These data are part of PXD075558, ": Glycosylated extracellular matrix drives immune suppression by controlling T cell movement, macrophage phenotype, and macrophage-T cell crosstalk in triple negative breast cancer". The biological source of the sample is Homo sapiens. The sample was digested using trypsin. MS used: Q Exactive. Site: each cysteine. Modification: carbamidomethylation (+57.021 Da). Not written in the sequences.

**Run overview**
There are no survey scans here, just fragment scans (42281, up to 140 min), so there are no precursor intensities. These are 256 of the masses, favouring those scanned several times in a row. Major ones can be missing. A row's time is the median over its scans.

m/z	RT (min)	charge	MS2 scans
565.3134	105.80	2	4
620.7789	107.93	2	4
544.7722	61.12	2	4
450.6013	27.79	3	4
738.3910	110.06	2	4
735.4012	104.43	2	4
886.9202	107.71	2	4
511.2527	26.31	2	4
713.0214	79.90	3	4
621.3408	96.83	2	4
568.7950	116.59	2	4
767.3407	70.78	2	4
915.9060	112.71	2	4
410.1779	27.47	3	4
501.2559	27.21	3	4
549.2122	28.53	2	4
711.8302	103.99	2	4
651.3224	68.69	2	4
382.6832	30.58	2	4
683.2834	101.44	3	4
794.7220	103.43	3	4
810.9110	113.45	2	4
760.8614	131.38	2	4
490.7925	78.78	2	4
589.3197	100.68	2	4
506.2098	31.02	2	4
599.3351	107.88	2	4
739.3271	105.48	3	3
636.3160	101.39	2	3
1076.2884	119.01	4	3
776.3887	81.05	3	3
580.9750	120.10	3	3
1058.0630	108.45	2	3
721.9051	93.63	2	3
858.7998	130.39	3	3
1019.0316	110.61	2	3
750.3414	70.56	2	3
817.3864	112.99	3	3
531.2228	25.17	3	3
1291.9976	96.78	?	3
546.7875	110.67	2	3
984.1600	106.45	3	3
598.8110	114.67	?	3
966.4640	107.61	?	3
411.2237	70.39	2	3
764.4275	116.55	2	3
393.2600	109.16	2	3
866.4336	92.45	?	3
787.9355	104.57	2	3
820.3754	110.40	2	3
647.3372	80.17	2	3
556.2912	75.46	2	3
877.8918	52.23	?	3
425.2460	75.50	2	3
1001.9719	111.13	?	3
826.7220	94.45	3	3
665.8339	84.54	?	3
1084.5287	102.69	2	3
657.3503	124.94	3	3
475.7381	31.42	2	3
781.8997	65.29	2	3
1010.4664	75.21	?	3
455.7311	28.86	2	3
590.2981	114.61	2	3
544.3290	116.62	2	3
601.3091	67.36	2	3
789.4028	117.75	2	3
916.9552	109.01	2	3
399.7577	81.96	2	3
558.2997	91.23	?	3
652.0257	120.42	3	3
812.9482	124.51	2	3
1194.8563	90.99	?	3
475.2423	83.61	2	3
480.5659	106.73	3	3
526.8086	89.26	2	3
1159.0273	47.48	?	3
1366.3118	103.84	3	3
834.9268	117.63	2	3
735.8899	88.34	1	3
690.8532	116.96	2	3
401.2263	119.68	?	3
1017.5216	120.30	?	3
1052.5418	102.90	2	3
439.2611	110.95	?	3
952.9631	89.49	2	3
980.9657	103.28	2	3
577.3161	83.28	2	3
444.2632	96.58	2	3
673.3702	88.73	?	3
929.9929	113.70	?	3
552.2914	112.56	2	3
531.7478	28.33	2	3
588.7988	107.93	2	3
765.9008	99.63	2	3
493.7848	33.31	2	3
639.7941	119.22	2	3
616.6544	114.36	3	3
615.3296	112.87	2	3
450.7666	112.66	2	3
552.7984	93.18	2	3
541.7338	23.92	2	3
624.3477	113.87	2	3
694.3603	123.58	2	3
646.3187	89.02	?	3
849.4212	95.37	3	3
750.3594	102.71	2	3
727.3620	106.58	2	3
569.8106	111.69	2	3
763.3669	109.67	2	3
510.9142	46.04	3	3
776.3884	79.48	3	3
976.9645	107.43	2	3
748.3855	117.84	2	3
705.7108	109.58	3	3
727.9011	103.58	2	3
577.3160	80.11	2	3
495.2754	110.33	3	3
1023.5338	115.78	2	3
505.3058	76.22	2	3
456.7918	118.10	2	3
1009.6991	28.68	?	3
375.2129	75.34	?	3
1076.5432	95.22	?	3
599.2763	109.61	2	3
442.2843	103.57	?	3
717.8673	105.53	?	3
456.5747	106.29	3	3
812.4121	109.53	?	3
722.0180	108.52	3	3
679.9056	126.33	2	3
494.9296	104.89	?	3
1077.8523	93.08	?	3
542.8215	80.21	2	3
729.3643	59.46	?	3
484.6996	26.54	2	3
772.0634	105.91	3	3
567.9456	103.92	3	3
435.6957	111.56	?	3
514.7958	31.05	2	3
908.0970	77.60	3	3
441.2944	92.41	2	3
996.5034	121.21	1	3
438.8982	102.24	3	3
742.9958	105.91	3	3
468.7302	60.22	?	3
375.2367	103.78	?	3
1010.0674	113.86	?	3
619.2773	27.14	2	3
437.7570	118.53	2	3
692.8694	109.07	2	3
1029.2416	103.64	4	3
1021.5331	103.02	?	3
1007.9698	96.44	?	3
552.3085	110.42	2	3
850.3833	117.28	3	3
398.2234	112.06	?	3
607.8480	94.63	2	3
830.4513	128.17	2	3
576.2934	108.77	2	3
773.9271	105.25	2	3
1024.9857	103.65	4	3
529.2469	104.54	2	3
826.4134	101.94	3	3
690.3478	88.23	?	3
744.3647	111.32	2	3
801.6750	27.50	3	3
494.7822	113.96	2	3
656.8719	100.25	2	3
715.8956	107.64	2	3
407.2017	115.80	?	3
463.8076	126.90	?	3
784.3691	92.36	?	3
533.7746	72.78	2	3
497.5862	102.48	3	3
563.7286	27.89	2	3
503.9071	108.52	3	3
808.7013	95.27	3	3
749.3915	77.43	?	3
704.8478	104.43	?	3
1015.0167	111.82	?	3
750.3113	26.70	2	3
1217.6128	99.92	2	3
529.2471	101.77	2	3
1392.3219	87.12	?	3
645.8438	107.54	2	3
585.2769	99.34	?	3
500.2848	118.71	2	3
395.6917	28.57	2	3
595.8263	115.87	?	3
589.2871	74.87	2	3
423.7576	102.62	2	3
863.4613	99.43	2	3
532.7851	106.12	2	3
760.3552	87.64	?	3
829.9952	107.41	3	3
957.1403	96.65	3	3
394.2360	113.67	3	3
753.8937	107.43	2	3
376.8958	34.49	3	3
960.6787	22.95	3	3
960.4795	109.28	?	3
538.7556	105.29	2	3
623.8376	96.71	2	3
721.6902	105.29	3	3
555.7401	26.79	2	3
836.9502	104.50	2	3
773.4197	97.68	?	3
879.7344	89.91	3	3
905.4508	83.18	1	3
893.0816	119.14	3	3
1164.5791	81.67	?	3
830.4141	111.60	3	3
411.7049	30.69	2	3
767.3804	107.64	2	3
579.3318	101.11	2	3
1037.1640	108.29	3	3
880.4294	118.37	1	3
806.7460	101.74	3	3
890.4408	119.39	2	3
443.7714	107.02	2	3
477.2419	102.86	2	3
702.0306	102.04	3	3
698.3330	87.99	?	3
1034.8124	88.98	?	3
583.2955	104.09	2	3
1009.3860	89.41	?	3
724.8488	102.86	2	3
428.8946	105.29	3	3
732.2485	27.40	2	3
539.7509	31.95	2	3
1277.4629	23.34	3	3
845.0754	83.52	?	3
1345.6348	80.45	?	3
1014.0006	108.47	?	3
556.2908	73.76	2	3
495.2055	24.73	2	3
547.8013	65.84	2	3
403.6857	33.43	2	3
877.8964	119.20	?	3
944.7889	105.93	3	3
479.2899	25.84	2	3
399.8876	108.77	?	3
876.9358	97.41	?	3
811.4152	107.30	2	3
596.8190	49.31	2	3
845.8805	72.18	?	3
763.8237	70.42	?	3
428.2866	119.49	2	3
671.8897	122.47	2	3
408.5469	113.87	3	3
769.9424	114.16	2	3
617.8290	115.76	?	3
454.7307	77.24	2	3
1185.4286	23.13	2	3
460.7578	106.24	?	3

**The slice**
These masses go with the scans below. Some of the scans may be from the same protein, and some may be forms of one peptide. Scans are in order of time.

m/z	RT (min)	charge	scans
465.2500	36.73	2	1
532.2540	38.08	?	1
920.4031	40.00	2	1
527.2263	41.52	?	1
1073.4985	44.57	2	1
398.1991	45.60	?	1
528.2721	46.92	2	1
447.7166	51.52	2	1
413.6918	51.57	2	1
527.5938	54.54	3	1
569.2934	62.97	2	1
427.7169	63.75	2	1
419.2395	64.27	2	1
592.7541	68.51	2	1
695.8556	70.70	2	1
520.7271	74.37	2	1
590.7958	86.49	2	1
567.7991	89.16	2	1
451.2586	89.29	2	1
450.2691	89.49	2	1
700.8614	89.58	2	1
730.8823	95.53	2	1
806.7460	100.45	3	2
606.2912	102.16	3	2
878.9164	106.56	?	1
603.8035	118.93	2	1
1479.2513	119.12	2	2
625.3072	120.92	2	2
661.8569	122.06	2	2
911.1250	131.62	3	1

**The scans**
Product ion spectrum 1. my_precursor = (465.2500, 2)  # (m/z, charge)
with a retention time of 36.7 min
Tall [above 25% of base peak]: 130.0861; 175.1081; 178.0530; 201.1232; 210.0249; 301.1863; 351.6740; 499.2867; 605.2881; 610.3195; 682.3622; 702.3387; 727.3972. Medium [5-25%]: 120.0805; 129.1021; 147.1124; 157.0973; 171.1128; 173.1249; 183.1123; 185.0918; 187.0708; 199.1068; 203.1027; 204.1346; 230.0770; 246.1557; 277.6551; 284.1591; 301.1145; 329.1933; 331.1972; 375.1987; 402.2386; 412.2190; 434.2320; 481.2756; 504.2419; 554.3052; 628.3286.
Ions assigned: y1-H2O 129.1021; y1-NH3 130.0861; y1 147.1124; int. PT-CO 171.1128; a2 175.1081; int. TV-H2O 183.1123; b2-H2O 185.0918; int. PT 199.1068; int. TV 201.1232; b2 203.1027; y2 204.1346; b3-H2O 284.1591; y3 301.1863; y4 402.2386; y5-H2O 481.2756; y5 499.2867; y6-H2O 610.3195; y6 628.3286; y7 727.3972
Matches:
1) TTVEPTPGK, near certain, 99%

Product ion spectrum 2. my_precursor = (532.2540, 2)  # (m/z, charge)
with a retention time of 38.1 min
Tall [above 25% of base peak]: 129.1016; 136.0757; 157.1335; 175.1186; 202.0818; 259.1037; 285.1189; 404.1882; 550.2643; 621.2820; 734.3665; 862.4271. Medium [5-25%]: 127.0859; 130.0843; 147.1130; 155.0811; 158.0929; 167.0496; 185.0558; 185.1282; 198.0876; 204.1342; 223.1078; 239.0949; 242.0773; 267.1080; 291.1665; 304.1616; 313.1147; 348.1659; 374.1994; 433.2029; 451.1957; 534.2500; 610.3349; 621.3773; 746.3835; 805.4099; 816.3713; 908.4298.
Ions assigned: int. AL-CO 157.1335; y1-NH3 158.0929; y1 175.1186; b2-NH3 185.0558; int. AL 185.1282; b2 202.0818; b3-NH3 242.0773; b3 259.1037; y2 304.1616; b4-NH3 313.1147; y3 433.2029; y4 534.2500; y5 621.2820; y6 734.3665; y7 805.4099; y8 862.4271
Matches:
1) SNGALSTEER, near certain, 99%

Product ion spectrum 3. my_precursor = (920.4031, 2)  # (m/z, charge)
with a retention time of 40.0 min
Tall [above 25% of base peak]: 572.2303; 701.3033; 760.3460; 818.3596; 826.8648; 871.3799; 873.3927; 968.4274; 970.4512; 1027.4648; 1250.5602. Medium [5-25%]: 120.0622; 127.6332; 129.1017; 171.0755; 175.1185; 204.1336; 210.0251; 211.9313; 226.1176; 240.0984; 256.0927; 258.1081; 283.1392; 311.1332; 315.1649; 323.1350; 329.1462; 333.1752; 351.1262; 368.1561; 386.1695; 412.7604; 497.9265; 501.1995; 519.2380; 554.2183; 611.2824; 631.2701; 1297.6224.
Ions assigned: y1-H2O 129.1017; int. P(+15.99)G 171.0755; y2 204.1336; int. P(+15.99)GS-H2O 240.0984; int. P(+15.99)GS 258.1081; int. QGP 283.1392; y3-H2O 315.1649; int. P(+15.99)GSA 329.1462; y3 333.1752; y5 519.2380; b7-H2O 554.2183; b7 572.2303; y8 760.3460; y18-H2O++ 818.3596; y9 873.3927; y10 970.4512; y11 1027.4648; y13-H2O 1250.5602
Matches:
1) GEP(+15.99)GSAGP(+15.99)QGPP(+15.99)GPSGEEGK, long shot, 30%
2) another sequence or form, likely, 70%

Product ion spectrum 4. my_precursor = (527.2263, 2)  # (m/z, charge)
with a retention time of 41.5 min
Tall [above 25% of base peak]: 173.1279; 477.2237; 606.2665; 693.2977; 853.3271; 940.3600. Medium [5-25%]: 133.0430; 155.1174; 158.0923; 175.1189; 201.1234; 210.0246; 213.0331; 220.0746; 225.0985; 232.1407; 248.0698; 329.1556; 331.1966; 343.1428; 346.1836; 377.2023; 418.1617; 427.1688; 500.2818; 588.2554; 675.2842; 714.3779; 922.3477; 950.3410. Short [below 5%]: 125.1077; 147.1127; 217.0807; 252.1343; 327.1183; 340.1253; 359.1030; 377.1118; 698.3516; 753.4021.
Ions assigned: imm(C(cam)) 133.0430; y1-NH3 158.0923; a2 173.1279; y1 175.1189; b2 201.1234; int. SE 217.0807; int. SC-CO 220.0746; y2 232.1407; int. SC 248.0698; y3-NH3 329.1556; b3-H2O 343.1428; y3 346.1836; int. CSE-H2O 359.1030; int. CSE 377.1118; y7-H2O++ 418.1617; y7++ 427.1688; y4 477.2237; y5-H2O 588.2554; y5 606.2665; y6-H2O 675.2842; y6 693.2977; y7 853.3271; y8-H2O 922.3477; y8 940.3600
Matches:
1) LSCSEMNGR, near certain, 99%

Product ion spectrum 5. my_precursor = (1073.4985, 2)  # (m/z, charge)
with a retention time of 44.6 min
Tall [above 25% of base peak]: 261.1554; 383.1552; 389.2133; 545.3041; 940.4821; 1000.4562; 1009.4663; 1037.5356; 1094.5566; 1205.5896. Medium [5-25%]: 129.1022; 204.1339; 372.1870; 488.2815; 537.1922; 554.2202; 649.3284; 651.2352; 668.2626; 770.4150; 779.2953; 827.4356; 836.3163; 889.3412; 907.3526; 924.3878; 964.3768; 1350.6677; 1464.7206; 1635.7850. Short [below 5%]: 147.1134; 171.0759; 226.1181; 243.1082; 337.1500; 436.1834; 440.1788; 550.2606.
Ions assigned: y1-H2O 129.1022; y1 147.1134; int. P(+15.99)G 171.0759; y2 204.1339; int. PQ 226.1181; int. NGA 243.1082; y3 261.1554; y4-NH3 372.1870; int. P(+15.99)GPD 383.1552; y4 389.2133; int. P(+15.99)GPDG 440.1788; y5 488.2815; y6 545.3041; int. PP(+15.99)GPQG 550.2606; int. P(+15.99)GPDGN 554.2202; y8 770.4150; b9-NH3 779.2953; y9 827.4356; b10-NH3 836.3163; b11-NH3 907.3526; b11 924.3878; y10 940.4821; y22-H2O++ 1000.4562; y22++ 1009.4663; y11 1037.5356; y12 1094.5566; y13-NH3 1205.5896; y15 1350.6677; y16 1464.7206; y18 1635.7850
Matches:
1) GAP(+15.99)GPDGNNGAQGPP(+15.99)GPQGVQGGK, toss-up, 45%
2) GAPGP(+15.99)DGNNGAQGPP(+15.99)GPQGVQGGK, long shot, 25%
3) another sequence or form, long shot, 30%
Localization is not certain.

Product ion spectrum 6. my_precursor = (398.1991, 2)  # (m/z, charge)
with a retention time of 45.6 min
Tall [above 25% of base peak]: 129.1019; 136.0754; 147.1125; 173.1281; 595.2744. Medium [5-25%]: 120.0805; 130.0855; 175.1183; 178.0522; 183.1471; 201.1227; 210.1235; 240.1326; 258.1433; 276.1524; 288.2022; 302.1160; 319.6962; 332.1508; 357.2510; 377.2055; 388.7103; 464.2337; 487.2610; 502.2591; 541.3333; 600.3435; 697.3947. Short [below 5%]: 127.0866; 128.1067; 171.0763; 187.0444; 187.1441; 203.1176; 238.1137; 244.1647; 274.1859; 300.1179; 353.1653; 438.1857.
Ions assigned: y1-H2O 129.1019; y1-NH3 130.0855; y1 147.1125; a2 173.1281; b2 201.1227; y2-H2O 258.1433; y2 276.1524; y3 377.2055; y4 464.2337; y5 595.2744
Matches:
1) SLMSTEK, near certain, 99%

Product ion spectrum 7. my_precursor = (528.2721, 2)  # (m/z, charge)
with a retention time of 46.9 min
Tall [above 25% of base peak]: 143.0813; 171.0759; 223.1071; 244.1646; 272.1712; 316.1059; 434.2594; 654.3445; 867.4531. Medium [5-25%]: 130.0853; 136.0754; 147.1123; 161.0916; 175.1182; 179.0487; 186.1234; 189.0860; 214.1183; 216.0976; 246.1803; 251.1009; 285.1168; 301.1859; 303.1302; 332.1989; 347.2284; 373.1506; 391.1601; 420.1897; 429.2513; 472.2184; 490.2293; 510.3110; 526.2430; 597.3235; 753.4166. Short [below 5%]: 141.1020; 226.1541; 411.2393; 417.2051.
Ions assigned: y1-NH3 130.0853; imm(Y) 136.0754; y1 147.1123; a2 161.0916; b2-H2O 171.0759; int. NV-CO 186.1234; b2 189.0860; int. NV 214.1183; int. TN 216.0976; int. YS-CO 223.1071; y2 246.1803; int. YS 251.1009; b3-H2O 285.1168; b3 303.1302; y3 347.2284; y4 434.2594; y5 597.3235; y6 654.3445; y7 753.4166; y8 867.4531
Matches:
1) STNVGYSTVK, near certain, 99%

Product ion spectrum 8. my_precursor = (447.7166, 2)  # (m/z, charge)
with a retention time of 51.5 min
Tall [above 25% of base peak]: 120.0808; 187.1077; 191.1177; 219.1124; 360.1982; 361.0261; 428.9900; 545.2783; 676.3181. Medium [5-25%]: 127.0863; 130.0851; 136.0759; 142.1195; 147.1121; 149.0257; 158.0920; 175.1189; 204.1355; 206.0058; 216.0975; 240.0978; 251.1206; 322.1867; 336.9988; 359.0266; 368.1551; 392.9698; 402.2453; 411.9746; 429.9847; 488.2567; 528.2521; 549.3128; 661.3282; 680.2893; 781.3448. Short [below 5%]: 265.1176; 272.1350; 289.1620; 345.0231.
Ions assigned: imm(F) 120.0808; y1-NH3 158.0920; y1 175.1189; a2 191.1177; b2 219.1124; y4 360.1982; y5 488.2567; y6-NH3 528.2521; y6 545.2783; y7 676.3181
Matches:
1) AFMGQGAGR, near certain, 98%

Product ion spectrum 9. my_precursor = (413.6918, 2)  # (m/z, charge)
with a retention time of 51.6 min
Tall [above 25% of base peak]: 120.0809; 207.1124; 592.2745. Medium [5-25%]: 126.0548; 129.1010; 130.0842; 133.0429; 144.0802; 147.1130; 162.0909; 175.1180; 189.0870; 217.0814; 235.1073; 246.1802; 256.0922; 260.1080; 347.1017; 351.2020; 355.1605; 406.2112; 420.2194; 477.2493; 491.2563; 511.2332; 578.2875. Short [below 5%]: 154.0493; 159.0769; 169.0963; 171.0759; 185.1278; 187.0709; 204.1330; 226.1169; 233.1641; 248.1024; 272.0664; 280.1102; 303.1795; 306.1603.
Ions assigned: imm(F) 120.0809; y1-H2O 129.1010; y1-NH3 130.0842; imm(C(cam)) 133.0429; y1 147.1130; int. DA-CO 159.0769; int. DA 187.0709; a2 207.1124; b2 235.1073; y2 246.1802; int. CV 260.1080; int. DAC 347.1017; y3 406.2112; y4 477.2493; y5 592.2745
Matches:
1) SFDACVK, very likely, 95%

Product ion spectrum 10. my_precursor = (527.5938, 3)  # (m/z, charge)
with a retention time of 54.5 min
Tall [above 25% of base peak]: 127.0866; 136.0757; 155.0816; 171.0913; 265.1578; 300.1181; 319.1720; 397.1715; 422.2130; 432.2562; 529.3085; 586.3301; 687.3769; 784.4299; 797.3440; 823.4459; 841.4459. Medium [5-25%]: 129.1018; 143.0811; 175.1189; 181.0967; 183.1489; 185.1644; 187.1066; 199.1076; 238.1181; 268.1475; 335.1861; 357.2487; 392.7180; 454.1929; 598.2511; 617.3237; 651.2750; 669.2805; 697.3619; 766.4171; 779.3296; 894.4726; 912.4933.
Ions assigned: a2 127.0866; int. AA 143.0811; b2 155.0816; y1 175.1189; int. PT-H2O 181.0967; int. PT 199.1076; y5++ 265.1578; int. P(+15.99)GE 300.1181; y3 319.1720; y7-H2O++ 335.1861; y8++ 392.7180; int. PP(+15.99)GE 397.1715; y4 432.2562; b5 454.1929; y5 529.3085; y6 586.3301; b7 598.2511; b8-H2O 651.2750; b8 669.2805; y7 687.3769; y8-H2O 766.4171; b10-H2O 779.3296; y8 784.4299; b10 797.3440; y9-H2O 823.4459; y9 841.4459; y10-H2O 894.4726; y10 912.4933
Matches:
1) GPP(+15.99)GESGAAGPTGPIGSR, likely, 70%
2) another sequence or form, long shot, 30%

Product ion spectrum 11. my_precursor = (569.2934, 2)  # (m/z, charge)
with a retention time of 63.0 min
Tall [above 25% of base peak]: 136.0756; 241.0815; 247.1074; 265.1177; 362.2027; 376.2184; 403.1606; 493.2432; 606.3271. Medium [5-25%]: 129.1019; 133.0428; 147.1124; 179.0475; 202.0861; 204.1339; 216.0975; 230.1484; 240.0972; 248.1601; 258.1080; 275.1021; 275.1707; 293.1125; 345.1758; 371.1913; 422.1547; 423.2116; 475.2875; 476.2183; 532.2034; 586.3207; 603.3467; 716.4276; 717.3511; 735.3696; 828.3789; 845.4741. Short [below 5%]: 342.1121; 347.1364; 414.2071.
Ions assigned: y1-H2O 129.1019; imm(Y) 136.0756; y1 147.1124; y2 204.1339; a2 265.1177; b2-H2O 275.1021; y3 275.1707; b2 293.1125; int. ELQ 371.1913; y4 376.2184; b3 422.1547; y5 475.2875; y6-NH3 586.3207; y6 603.3467; y7 716.4276; y8 845.4741
Matches:
1) YEELQVTAGK, very likely, 95%
2) YEELQSLAGK, long shot, 5%
The evidence is split between these peptides.

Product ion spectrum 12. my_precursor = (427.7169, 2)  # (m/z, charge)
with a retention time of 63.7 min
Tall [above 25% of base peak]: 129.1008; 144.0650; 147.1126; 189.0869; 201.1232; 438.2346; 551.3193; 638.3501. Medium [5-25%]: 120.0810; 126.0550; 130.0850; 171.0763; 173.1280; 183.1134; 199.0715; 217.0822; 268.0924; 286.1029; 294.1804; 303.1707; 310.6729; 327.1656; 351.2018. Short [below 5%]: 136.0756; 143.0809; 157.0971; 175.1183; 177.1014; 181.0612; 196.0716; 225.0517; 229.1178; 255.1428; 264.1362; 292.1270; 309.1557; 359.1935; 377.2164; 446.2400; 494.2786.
Ions assigned: imm(F) 120.0810; y1-H2O 129.1008; y1-NH3 130.0850; y1 147.1126; int. SL-CO 173.1280; int. SL-H2O 183.1134; a2 189.0869; b2-H2O 199.0715; int. SL 201.1232; b2 217.0822; b3-H2O 286.1029; int. SGF 292.1270; y2 294.1804; y6-H2O++ 310.6729; y3 351.2018; y4 438.2346; y5 551.3193; y6 638.3501
Matches:
1) DTSLSGFK, near certain, 99%

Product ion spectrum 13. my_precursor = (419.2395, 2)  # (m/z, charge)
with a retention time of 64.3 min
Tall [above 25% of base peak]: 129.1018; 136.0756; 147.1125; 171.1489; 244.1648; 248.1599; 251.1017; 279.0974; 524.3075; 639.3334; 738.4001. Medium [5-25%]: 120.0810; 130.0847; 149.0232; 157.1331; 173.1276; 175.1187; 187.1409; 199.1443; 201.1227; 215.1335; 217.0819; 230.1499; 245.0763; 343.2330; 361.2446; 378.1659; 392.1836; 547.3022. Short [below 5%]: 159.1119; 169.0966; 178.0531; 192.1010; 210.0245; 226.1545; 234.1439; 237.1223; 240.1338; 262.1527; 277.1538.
Ions assigned: y1-H2O 129.1018; y1-NH3 130.0847; imm(Y) 136.0756; y1 147.1125; a2 171.1489; b2 199.1443; y2-H2O 230.1499; y2 248.1599; int. DY-CO 251.1017; int. YL 277.1538; int. DY 279.0974; y3-H2O 343.2330; y3 361.2446; int. VDY 378.1659; int. DYL 392.1836; y4 524.3075; y5 639.3334; y6 738.4001
Matches:
1) VVDYLTK, near certain, 99%

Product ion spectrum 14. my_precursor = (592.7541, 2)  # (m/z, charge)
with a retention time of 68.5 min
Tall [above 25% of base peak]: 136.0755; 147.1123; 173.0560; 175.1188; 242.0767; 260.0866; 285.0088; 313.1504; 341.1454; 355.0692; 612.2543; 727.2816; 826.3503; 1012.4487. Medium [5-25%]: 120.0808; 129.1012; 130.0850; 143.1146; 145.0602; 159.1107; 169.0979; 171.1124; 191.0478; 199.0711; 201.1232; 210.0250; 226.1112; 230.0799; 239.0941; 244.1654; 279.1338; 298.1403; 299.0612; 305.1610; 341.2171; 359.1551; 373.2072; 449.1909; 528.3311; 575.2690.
Ions assigned: imm(Y) 136.0755; a1 145.0602; b1 173.0560; y1 175.1188; b2-H2O 242.0767; b2 260.0866; b3-H2O 341.1454; b3 359.1551; y3 449.1909; y4 612.2543; y5 727.2816; y6 826.3503; y8 1012.4487
Matches:
1) (+43.01)-ESVVDYCNR, very likely, 90%

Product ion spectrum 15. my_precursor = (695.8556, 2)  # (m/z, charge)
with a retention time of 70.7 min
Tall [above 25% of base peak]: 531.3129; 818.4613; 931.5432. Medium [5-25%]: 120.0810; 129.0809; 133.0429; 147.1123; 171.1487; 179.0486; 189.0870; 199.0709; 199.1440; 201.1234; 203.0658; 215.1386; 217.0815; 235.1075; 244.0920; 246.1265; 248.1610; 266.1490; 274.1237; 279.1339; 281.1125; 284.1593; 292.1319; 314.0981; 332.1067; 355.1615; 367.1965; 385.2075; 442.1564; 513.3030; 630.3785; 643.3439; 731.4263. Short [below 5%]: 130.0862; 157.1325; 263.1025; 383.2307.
Ions assigned: y1-NH3 130.0862; y1 147.1123; int. ST 189.0870; int. SE-H2O 199.0709; int. LS 201.1234; int. DS 203.0658; int. SE 217.0815; b3 244.0920; y2 248.1610; int. VPS-H2O 266.1490; int. VPS 284.1593; int. DSE-H2O 314.0981; int. DSE 332.1067; int. VPSV 383.2307; int. STVP 385.2075; b5-H2O 442.1564; y5-H2O 513.3030; y5 531.3129; y6 630.3785; y7 731.4263; y8 818.4613; y9 931.5432
Matches:
1) GADSELSTVPSVTK, near certain, 99%

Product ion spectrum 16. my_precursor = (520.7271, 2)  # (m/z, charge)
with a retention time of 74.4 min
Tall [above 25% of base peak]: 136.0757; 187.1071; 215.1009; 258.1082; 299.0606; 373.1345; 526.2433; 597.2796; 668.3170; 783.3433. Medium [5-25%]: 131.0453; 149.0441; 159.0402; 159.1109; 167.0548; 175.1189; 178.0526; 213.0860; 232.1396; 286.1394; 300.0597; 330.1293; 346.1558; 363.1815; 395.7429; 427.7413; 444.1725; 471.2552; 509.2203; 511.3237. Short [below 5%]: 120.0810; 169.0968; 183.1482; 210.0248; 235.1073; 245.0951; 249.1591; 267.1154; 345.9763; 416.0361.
Ions assigned: a1 131.0453; imm(Y) 136.0757; b1 159.0402; y1 175.1189; int. VD-CO 187.1071; int. VD 215.1009; y2 232.1396; int. AY 235.1073; b2 258.1082; int. VDA 286.1394; y3-NH3 346.1558; y3 363.1815; b3 373.1345; b4 444.1725; y4-NH3 509.2203; y4 526.2433; y5 597.2796; y6 668.3170; y7 783.3433
Matches:
1) (+43.01)-DVDAAYMGR, very likely, 90%

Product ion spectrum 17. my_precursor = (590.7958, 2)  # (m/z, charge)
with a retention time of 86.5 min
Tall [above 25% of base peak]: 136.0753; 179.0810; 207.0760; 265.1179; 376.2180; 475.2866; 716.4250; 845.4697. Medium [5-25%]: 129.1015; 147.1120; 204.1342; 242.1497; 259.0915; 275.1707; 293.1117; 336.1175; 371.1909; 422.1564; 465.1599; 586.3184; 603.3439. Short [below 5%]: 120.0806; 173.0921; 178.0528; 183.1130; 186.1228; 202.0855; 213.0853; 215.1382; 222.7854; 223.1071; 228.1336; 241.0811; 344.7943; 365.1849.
Relative to scan 11, the neutral mass is about 43.00 Da heavier. Recurring here: scan 11's y1, y2, y3, y4, y5, y6, y7 and y8. Shifted by that mass: scan 11's b2 to 336.1175, b3 to 465.1599.
Ions assigned: y1-H2O 129.1015; imm(Y) 136.0753; y1 147.1120; int. TA 173.0921; a1 179.0810; y2-H2O 186.1228; y2 204.1342; b1 207.0760; int. QV 228.1336; int. EE-H2O 241.0811; int. LQ 242.1497; int. EE 259.0915; y3 275.1707; b2 336.1175; int. ELQ 371.1909; y4 376.2180; b3 465.1599; y5 475.2866; y6-NH3 586.3184; y6 603.3439; y7 716.4250; y8 845.4697
Matches:
1) (+43.01)-YEELQVTAGK, very likely, 85%
2) another sequence or form, long shot, 15%

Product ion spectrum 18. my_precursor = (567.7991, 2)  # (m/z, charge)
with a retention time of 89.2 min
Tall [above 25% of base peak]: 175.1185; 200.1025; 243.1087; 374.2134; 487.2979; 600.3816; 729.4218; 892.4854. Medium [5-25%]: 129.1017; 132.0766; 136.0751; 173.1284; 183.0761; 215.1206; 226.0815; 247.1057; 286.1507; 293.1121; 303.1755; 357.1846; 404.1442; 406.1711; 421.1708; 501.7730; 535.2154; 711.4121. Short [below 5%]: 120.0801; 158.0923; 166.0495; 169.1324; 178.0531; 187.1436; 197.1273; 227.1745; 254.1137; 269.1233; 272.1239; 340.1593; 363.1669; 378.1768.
Ions assigned: imm(Y) 136.0751; y1-NH3 158.0923; y1 175.1185; int. AQ 200.1025; b2-NH3 226.0815; int. LI 227.1745; b2 243.1087; y2-NH3 286.1507; int. YE 293.1121; y2 303.1755; y3-NH3 357.1846; y3 374.2134; a3 378.1768; b3 406.1711; int. QYE 421.1708; y4 487.2979; y8-H2O++ 501.7730; b4 535.2154; y5 600.3816; y6-H2O 711.4121; y6 729.4218; y7 892.4854
Matches:
1) (+43.01)-AQYELIAQR, very likely, 90%

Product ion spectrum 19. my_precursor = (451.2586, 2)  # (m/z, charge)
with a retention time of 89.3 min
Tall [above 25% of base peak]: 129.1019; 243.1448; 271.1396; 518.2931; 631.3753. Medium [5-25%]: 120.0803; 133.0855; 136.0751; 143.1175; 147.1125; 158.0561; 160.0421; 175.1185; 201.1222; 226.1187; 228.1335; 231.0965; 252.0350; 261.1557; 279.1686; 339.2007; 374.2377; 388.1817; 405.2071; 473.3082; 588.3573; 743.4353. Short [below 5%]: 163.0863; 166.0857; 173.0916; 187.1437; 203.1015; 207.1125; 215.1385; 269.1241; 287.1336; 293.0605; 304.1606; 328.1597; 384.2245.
Ions assigned: b2 158.0561; y1 175.1185; int. IT-CO 187.1437; int. TE-CO 203.1015; int. IT 215.1385; int. TE 231.0965; a3 243.1448; b3 271.1396; y2-NH3 287.1336; y2 304.1606; b4 384.2245; y3-NH3 388.1817; y3 405.2071; y4 518.2931; y5 631.3753
Matches:
1) (+43.01)-GGILITER, very likely, 85%
2) another sequence or form, long shot, 15%

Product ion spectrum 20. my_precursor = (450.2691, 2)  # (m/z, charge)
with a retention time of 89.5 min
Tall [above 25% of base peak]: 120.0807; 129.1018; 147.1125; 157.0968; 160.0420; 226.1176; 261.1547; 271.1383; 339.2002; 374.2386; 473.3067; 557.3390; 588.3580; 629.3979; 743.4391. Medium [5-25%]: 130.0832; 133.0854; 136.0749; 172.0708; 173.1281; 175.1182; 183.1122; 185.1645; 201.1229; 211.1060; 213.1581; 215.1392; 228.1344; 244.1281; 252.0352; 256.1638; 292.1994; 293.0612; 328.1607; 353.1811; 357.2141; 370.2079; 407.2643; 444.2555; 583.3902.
Ions assigned: a1 129.1018; y1 147.1125; b1 157.0968; int. NG 172.0708; int. VL-CO 185.1645; int. VL 213.1581; int. LN 228.1344; y2-NH3 244.1281; int. GVV 256.1638; y2 261.1547; b2 271.1383; b3 328.1607; y3-NH3 357.2141; int. NGVV 370.2079; y3 374.2386; y4 473.3067; y6 629.3979; y7 743.4391
Matches:
1) (+43.01)-LNGVVLNK, very likely, 90%

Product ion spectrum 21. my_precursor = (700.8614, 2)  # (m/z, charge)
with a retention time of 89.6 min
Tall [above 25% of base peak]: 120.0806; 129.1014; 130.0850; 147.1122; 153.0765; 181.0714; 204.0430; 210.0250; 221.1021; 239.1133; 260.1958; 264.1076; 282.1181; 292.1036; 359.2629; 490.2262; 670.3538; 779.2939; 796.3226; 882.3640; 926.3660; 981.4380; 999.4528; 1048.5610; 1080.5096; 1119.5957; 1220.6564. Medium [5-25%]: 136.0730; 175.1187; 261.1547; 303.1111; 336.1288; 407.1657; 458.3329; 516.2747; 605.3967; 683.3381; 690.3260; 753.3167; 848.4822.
Ions assigned: imm(F) 120.0806; y1-H2O 129.1014; y1-NH3 130.0850; y1 147.1122; a1 153.0765; b1 181.0714; y2 260.1958; b2-H2O 264.1076; b2 282.1181; y3 359.2629; y4 458.3329; int. NEFV 490.2262; y9-NH3++ 516.2747; y5 605.3967; b7-NH3 779.2939; b7 796.3226; y7 848.4822; b8-NH3 926.3660; y9 1048.5610; y10 1119.5957; y11 1220.6564
Matches:
1) (+43.01)-HTAAENEFVVLK, very likely, 90%

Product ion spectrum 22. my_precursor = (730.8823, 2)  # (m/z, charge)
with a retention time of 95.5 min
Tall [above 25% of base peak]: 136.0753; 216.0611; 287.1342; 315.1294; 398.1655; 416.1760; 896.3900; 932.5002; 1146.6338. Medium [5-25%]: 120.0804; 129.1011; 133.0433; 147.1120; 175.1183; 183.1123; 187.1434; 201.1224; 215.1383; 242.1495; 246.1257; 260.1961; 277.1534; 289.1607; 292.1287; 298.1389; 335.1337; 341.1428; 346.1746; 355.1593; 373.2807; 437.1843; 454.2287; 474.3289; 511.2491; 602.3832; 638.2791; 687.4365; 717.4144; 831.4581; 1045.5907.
Ions assigned: y1-H2O 129.1011; y1 147.1120; int. VT-H2O 183.1123; int. TI-CO 187.1434; int. VT 201.1224; int. TI 215.1383; b2 216.0611; y2 260.1961; a3 287.1342; b3 315.1294; y3 373.2807; b4-H2O 398.1655; b4 416.1760; y4 474.3289; b5-H2O 511.2491; y6 602.3832; y7 717.4144; y8 831.4581; y9 932.5002; y10 1045.5907; y11 1146.6338
Matches:
1) (+43.01)-GDVTITNDGATILK, very likely, 90%

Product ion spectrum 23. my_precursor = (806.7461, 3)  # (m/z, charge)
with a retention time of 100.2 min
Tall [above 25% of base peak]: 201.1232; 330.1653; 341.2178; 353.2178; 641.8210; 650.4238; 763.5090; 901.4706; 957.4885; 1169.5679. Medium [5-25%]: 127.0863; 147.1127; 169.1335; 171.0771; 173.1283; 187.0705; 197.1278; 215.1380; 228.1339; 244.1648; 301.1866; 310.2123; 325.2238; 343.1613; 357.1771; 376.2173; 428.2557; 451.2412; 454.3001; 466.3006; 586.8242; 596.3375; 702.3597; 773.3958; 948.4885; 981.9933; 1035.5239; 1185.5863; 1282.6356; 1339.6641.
Ions assigned: y1 147.1127; b2 187.0705; y2-NH3 201.1232; b4 343.1613; y4 376.2173; y10++ 451.2412; y14++ 641.8210; y10 901.4706; y22++ 981.9933; y13 1185.5863; y14 1282.6356; y15 1339.6641
Matches:
1) GEVGLP(+15.99)GLSGPVGPP(+15.99)GNP(+15.99)GANGLTGAK, long shot, 35%
2) another sequence or form, likely, 65%

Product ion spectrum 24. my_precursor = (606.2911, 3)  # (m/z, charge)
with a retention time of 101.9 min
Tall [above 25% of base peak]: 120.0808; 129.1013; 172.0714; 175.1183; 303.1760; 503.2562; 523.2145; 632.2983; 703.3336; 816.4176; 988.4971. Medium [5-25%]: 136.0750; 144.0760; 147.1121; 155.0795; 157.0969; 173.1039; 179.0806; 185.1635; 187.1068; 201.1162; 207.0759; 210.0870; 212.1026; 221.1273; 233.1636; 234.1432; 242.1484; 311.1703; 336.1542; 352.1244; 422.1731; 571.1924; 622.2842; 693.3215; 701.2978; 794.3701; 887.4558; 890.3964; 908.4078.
Ions assigned: a1 144.0760; b1 172.0714; y1 175.1183; int. QL 242.1484; y2 303.1760; y4 503.2562; b4-NH3 571.1924; y5 632.2983; b5 701.2978; y6 703.3336; y7 816.4176; y8 887.4558; y9 988.4971
Matches:
1) (+43.01)-QCQQLQTAIAEAEQR, likely, 80%
2) another sequence or form, long shot, 20%

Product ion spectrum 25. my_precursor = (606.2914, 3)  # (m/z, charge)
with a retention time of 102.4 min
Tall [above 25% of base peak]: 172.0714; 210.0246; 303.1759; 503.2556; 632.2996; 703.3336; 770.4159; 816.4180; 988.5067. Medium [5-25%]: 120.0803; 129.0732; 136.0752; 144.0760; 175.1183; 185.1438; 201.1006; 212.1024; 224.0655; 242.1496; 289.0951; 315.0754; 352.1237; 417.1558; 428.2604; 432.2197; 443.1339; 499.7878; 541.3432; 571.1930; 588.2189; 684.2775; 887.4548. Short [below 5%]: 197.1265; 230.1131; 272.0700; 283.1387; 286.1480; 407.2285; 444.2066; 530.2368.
Ions assigned: a1 144.0760; b1 172.0714; y1 175.1183; int. QT-H2O 212.1024; int. QT 230.1131; int. QL 242.1496; y2-NH3 286.1480; int. CQ 289.0951; y2 303.1759; b2-NH3 315.0754; int. CQQ 417.1558; y3 432.2197; b3-NH3 443.1339; y4 503.2556; int. CQQL 530.2368; b4-NH3 571.1930; b4 588.2189; y5 632.2996; b5-NH3 684.2775; y6 703.3336; y7 816.4180; y8 887.4548; y9 988.5067
Matches:
1) (+43.01)-QCQQLQTAIAEAEQR, long shot, 25%
2) another sequence or form, likely, 75%

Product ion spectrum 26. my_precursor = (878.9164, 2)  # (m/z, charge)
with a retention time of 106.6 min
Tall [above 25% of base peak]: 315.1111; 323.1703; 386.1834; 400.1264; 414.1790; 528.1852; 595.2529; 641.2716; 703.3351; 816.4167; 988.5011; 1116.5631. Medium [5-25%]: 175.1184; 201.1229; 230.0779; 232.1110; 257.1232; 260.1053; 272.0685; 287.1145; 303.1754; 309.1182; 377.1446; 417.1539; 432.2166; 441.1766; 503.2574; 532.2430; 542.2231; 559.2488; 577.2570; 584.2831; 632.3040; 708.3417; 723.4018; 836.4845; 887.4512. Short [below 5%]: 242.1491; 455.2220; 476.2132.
Ions assigned: y1 175.1184; int. QL 242.1491; int. QQ 257.1232; b2 272.0685; y2 303.1754; b3 400.1264; int. CQQ 417.1539; y3 432.2166; y4 503.2574; b4 528.1852; y5 632.3040; b5 641.2716; y6 703.3351; y7 816.4167; y8 887.4512; y9 988.5011; y10 1116.5631
Matches:
1) (-17.03)-QCQQLQTAIAEAEQR, near certain, 99%

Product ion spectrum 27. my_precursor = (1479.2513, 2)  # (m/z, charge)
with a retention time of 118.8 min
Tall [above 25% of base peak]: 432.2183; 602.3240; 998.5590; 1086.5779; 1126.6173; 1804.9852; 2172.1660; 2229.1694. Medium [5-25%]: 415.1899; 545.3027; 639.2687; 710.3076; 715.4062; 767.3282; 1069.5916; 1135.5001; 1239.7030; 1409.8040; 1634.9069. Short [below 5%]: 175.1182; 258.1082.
Ions assigned: y1 175.1182; int. GEA 258.1082; y4-NH3 415.1899; y4 432.2183; y5 545.3027; y6 602.3240; b8-H2O 639.2687; b9-H2O 710.3076; y7 715.4062; b10-H2O 767.3282; y10 998.5590; y11 1069.5916; y12 1126.6173; b14-H2O 1135.5001; y13 1239.7030; y15 1409.8040; y17 1634.9069; y19 1804.9852
Matches:
1) GPSGEAGTAGPP(+15.99)GTP(+15.99)GPQGLLGAP(+15.99)GILGLP(+15.99)GSR, long shot, 35%
2) another sequence or form, likely, 65%

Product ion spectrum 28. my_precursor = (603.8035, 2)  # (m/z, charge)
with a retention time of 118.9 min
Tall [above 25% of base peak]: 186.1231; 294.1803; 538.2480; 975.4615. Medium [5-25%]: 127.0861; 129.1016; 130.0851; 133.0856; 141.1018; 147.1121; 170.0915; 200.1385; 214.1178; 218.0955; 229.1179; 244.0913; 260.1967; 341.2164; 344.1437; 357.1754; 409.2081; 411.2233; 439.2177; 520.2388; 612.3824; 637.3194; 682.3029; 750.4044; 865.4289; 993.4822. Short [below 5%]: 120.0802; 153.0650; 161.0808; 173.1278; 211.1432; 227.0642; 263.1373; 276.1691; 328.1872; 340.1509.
Ions assigned: imm(F) 120.0802; y1-H2O 129.1016; y1-NH3 130.0851; y1 147.1121; a2 186.1231; b2 214.1178; int. DL 229.1179; int. QD 244.0913; y2-H2O 276.1691; y2 294.1803; int. DLV 328.1872; int. VED 344.1437; int. QDL 357.1754; y3 409.2081; y4-H2O 520.2388; y4 538.2480; y5 637.3194; y6 750.4044; y7 865.4289; y8 993.4822
Matches:
1) NVQDLVEDFK, near certain, 99%

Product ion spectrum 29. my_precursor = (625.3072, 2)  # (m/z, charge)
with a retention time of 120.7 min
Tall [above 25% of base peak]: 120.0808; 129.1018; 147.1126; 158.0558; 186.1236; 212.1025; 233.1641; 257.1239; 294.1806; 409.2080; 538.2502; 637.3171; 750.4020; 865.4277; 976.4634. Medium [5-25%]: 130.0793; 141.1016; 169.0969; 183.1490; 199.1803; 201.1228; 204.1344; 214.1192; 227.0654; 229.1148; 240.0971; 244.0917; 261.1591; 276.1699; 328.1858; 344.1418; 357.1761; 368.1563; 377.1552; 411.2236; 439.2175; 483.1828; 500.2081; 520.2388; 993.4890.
Against scan 28, the neutral mass is about 43.01 Da heavier. Recurring here: that scan's y1, y2, y3, y4, y5, y6, y7 and y8. Shifted by that mass: that scan's b2 to 257.1239.
Ions assigned: imm(F) 120.0808; y1-H2O 129.1018; y1 147.1126; b1 158.0558; b2-NH3 240.0971; int. QD 244.0917; b2 257.1239; y2-H2O 276.1699; y2 294.1806; int. DLV 328.1858; int. VED 344.1418; int. QDL 357.1761; b3-NH3 368.1563; y3 409.2080; b4-NH3 483.1828; b4 500.2081; y4-H2O 520.2388; y4 538.2502; y5 637.3171; y6 750.4020; y7 865.4277; y8-NH3 976.4634; y8 993.4890
Matches:
1) (+43.01)-NVQDLVEDFK, likely, 80%
2) another sequence or form, long shot, 20%

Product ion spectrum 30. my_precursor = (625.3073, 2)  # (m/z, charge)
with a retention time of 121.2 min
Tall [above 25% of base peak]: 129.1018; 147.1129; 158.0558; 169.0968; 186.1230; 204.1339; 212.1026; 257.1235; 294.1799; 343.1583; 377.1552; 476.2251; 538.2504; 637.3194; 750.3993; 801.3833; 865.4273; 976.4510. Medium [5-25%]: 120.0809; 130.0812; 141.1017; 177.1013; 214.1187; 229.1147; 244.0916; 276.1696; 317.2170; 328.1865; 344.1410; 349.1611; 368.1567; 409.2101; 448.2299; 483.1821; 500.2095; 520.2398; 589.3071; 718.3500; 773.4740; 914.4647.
Compared with scan 28, the neutral mass is about 43.01 Da heavier. Recurring here: that scan's y1, y2, y3, y4, y5, y6 and y7. Moved by the same mass: scan 28's b2 to 257.1235.
Ions assigned: imm(F) 120.0809; y1-H2O 129.1018; y1 147.1129; b1 158.0558; int. QD 244.0916; b2 257.1235; y2-H2O 276.1696; y2 294.1799; int. DLV 328.1865; int. VQD 343.1583; b3-NH3 368.1567; y3 409.2101; b4-NH3 483.1821; b4 500.2095; y4-H2O 520.2398; y4 538.2504; y5 637.3194; y6 750.3993; y7 865.4273; y8-NH3 976.4510
Matches:
1) (+43.01)-NVQDLVEDFK, very likely, 85%
2) another sequence or form, long shot, 15%

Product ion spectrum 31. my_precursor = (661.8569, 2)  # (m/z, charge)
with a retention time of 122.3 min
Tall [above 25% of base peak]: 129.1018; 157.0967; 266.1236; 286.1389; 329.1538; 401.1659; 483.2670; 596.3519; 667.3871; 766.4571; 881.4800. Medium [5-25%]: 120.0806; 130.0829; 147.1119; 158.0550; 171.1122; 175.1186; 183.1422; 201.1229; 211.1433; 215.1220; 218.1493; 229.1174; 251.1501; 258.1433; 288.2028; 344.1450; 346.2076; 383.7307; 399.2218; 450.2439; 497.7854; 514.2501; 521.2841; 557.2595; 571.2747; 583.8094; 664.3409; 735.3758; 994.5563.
Ions assigned: a1 129.1018; y1 147.1119; b1 157.0967; int. VA 171.1122; y2-NH3 201.1229; y2 218.1493; int. DL 229.1174; int. LH 251.1501; int. HQ 266.1236; int. GDL 286.1389; int. DLD 344.1450; y3 346.2076; y7++ 383.7307; int. LDVA 399.2218; int. GDLD 401.1659; int. ALHQ 450.2439; y4 483.2670; y9++ 497.7854; b5 557.2595; y11++ 583.8094; y5 596.3519; y6 667.3871; y7 766.4571; y8 881.4800; y9 994.5563
Matches:
1) (+43.01)-LGDLDVALHQAK, very likely, 90%

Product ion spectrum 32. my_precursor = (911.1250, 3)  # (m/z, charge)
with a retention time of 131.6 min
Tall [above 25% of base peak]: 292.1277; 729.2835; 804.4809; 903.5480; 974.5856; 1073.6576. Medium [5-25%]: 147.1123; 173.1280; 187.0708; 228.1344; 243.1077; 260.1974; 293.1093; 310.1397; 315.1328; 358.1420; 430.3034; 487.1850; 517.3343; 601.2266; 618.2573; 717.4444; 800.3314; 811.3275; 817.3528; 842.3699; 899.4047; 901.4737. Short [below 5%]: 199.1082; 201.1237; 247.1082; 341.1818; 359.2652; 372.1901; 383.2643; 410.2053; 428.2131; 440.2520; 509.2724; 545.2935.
Ions assigned: y1 147.1123; int. SL-CO 173.1280; b2 187.0708; int. SL 201.1237; int. QV 228.1344; int. NQ 243.1077; y2 260.1974; b3 315.1328; int. PEM 358.1420; y3 359.2652; int. NSAV 372.1901; y4 430.3034; int. PEME 487.1850; y5 517.3343; int. PEMEN 601.2266; y7 717.4444; int. PEMENQ 729.2835; b8-NH3 800.3314; y8 804.4809; b8 817.3528; y17++ 901.4737; y9 903.5480; y10 974.5856; y11 1073.6576
Matches:
1) GEQMNSAVLPEMENQVAVSSLSAVIK, near certain, 99%

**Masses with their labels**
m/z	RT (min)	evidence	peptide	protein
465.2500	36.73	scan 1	TTVEPTPGK	EML4
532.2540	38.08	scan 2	SNGALSTEER	ERC1
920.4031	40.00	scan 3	GEP(+15.99)GSAGP(+15.99)QGPP(+15.99)GPSGEEGK (only a guess)	COL1A2, if the peptide is right
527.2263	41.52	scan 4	LSCSEMNGR	CLSTN3
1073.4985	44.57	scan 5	GAP(+15.99)GPDGNNGAQGPP(+15.99)GPQGVQGGK (only a guess)	COL1A2, if the peptide is right
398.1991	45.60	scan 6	SLMSTEK	SLC12A7
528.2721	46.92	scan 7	STNVGYSTVK	KRT79 (or a close relative), a contaminant
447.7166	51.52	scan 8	AFMGQGAGR	KRT79 (or a close relative), a contaminant
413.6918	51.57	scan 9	SFDACVK	SLC12A7
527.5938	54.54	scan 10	GPP(+15.99)GESGAAGPTGPIGSR (uncertain)	COL1A2, if the peptide is right
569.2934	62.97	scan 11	YEELQVTAGK	KRT79 (or a close relative), a contaminant
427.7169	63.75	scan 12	DTSLSGFK	SLC12A7
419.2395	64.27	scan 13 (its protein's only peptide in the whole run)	VVDYLTK	NT5DC1 (rests on one peptide)
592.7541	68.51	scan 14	(+43.01)-ESVVDYCNR	SEC62
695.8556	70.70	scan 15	GADSELSTVPSVTK	NOP2
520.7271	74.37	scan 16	(+43.01)-DVDAAYMGR	KRT79 (or a close relative), a contaminant
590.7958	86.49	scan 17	(+43.01)-YEELQVTAGK	KRT79 (or a close relative), a contaminant
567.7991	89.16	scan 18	(+43.01)-AQYELIAQR	KRT79 (or a close relative), a contaminant
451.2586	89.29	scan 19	(+43.01)-GGILITER	MSH2
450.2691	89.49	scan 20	(+43.01)-LNGVVLNK	SLC12A7
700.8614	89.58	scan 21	(+43.01)-HTAAENEFVVLK	KRT79 (or a close relative), a contaminant
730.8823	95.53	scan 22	(+43.01)-GDVTITNDGATILK	CCT4 (or a close relative)
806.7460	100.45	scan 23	GEVGLP(+15.99)GLSGPVGPP(+15.99)GNP(+15.99)GANGLTGAK (only a guess)	COL1A2, if the peptide is right
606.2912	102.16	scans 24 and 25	(+43.01)-QCQQLQTAIAEAEQR (uncertain)	KRT79 (or a close relative), a contaminant, if the peptide is right
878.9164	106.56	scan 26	(-17.03)-QCQQLQTAIAEAEQR	KRT79 (or a close relative), a contaminant
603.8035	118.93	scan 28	NVQDLVEDFK	KRT79 (or a close relative), a contaminant
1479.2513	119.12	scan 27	GPSGEAGTAGPP(+15.99)GTP(+15.99)GPQGLLGAP(+15.99)GILGLP(+15.99)GSR (only a guess)	COL1A2, if the peptide is right
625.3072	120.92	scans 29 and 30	(+43.01)-NVQDLVEDFK	KRT79 (or a close relative), a contaminant
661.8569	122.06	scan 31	(+43.01)-LGDLDVALHQAK	KRT79 (or a close relative), a contaminant
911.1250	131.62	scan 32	GEQMNSAVLPEMENQVAVSSLSAVIK	MSH2

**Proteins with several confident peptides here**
- Scans 6, 9, 12 and 20: 4 peptides of Solute carrier family 12 member 7 (SLC12A7, Q9Y666). These scans cover residues 319-325, 751-757, 995-1002 and 1023-1030 of its 1083 residues.
- Scans 7, 8, 11, 16, 17, 18, 21, 26, 28, 30 and 31: 9 peptides of Keratin, type II cytoskeletal 79 (KRT79, Q5XKE5), a common contaminant. These scans cover residues 94-102, 222-231, 241-252, 254-262, 320-328, 341-350, 382-396, 408-419 and 502-511 of its 535 residues. Scans 24, 25 and 29 may belong here too.
- Scans 19 and 32: 2 peptides of DNA mismatch repair protein Msh2 (MSH2, P43246). These scans cover residues 220-227 and 250-275 of its 934 residues.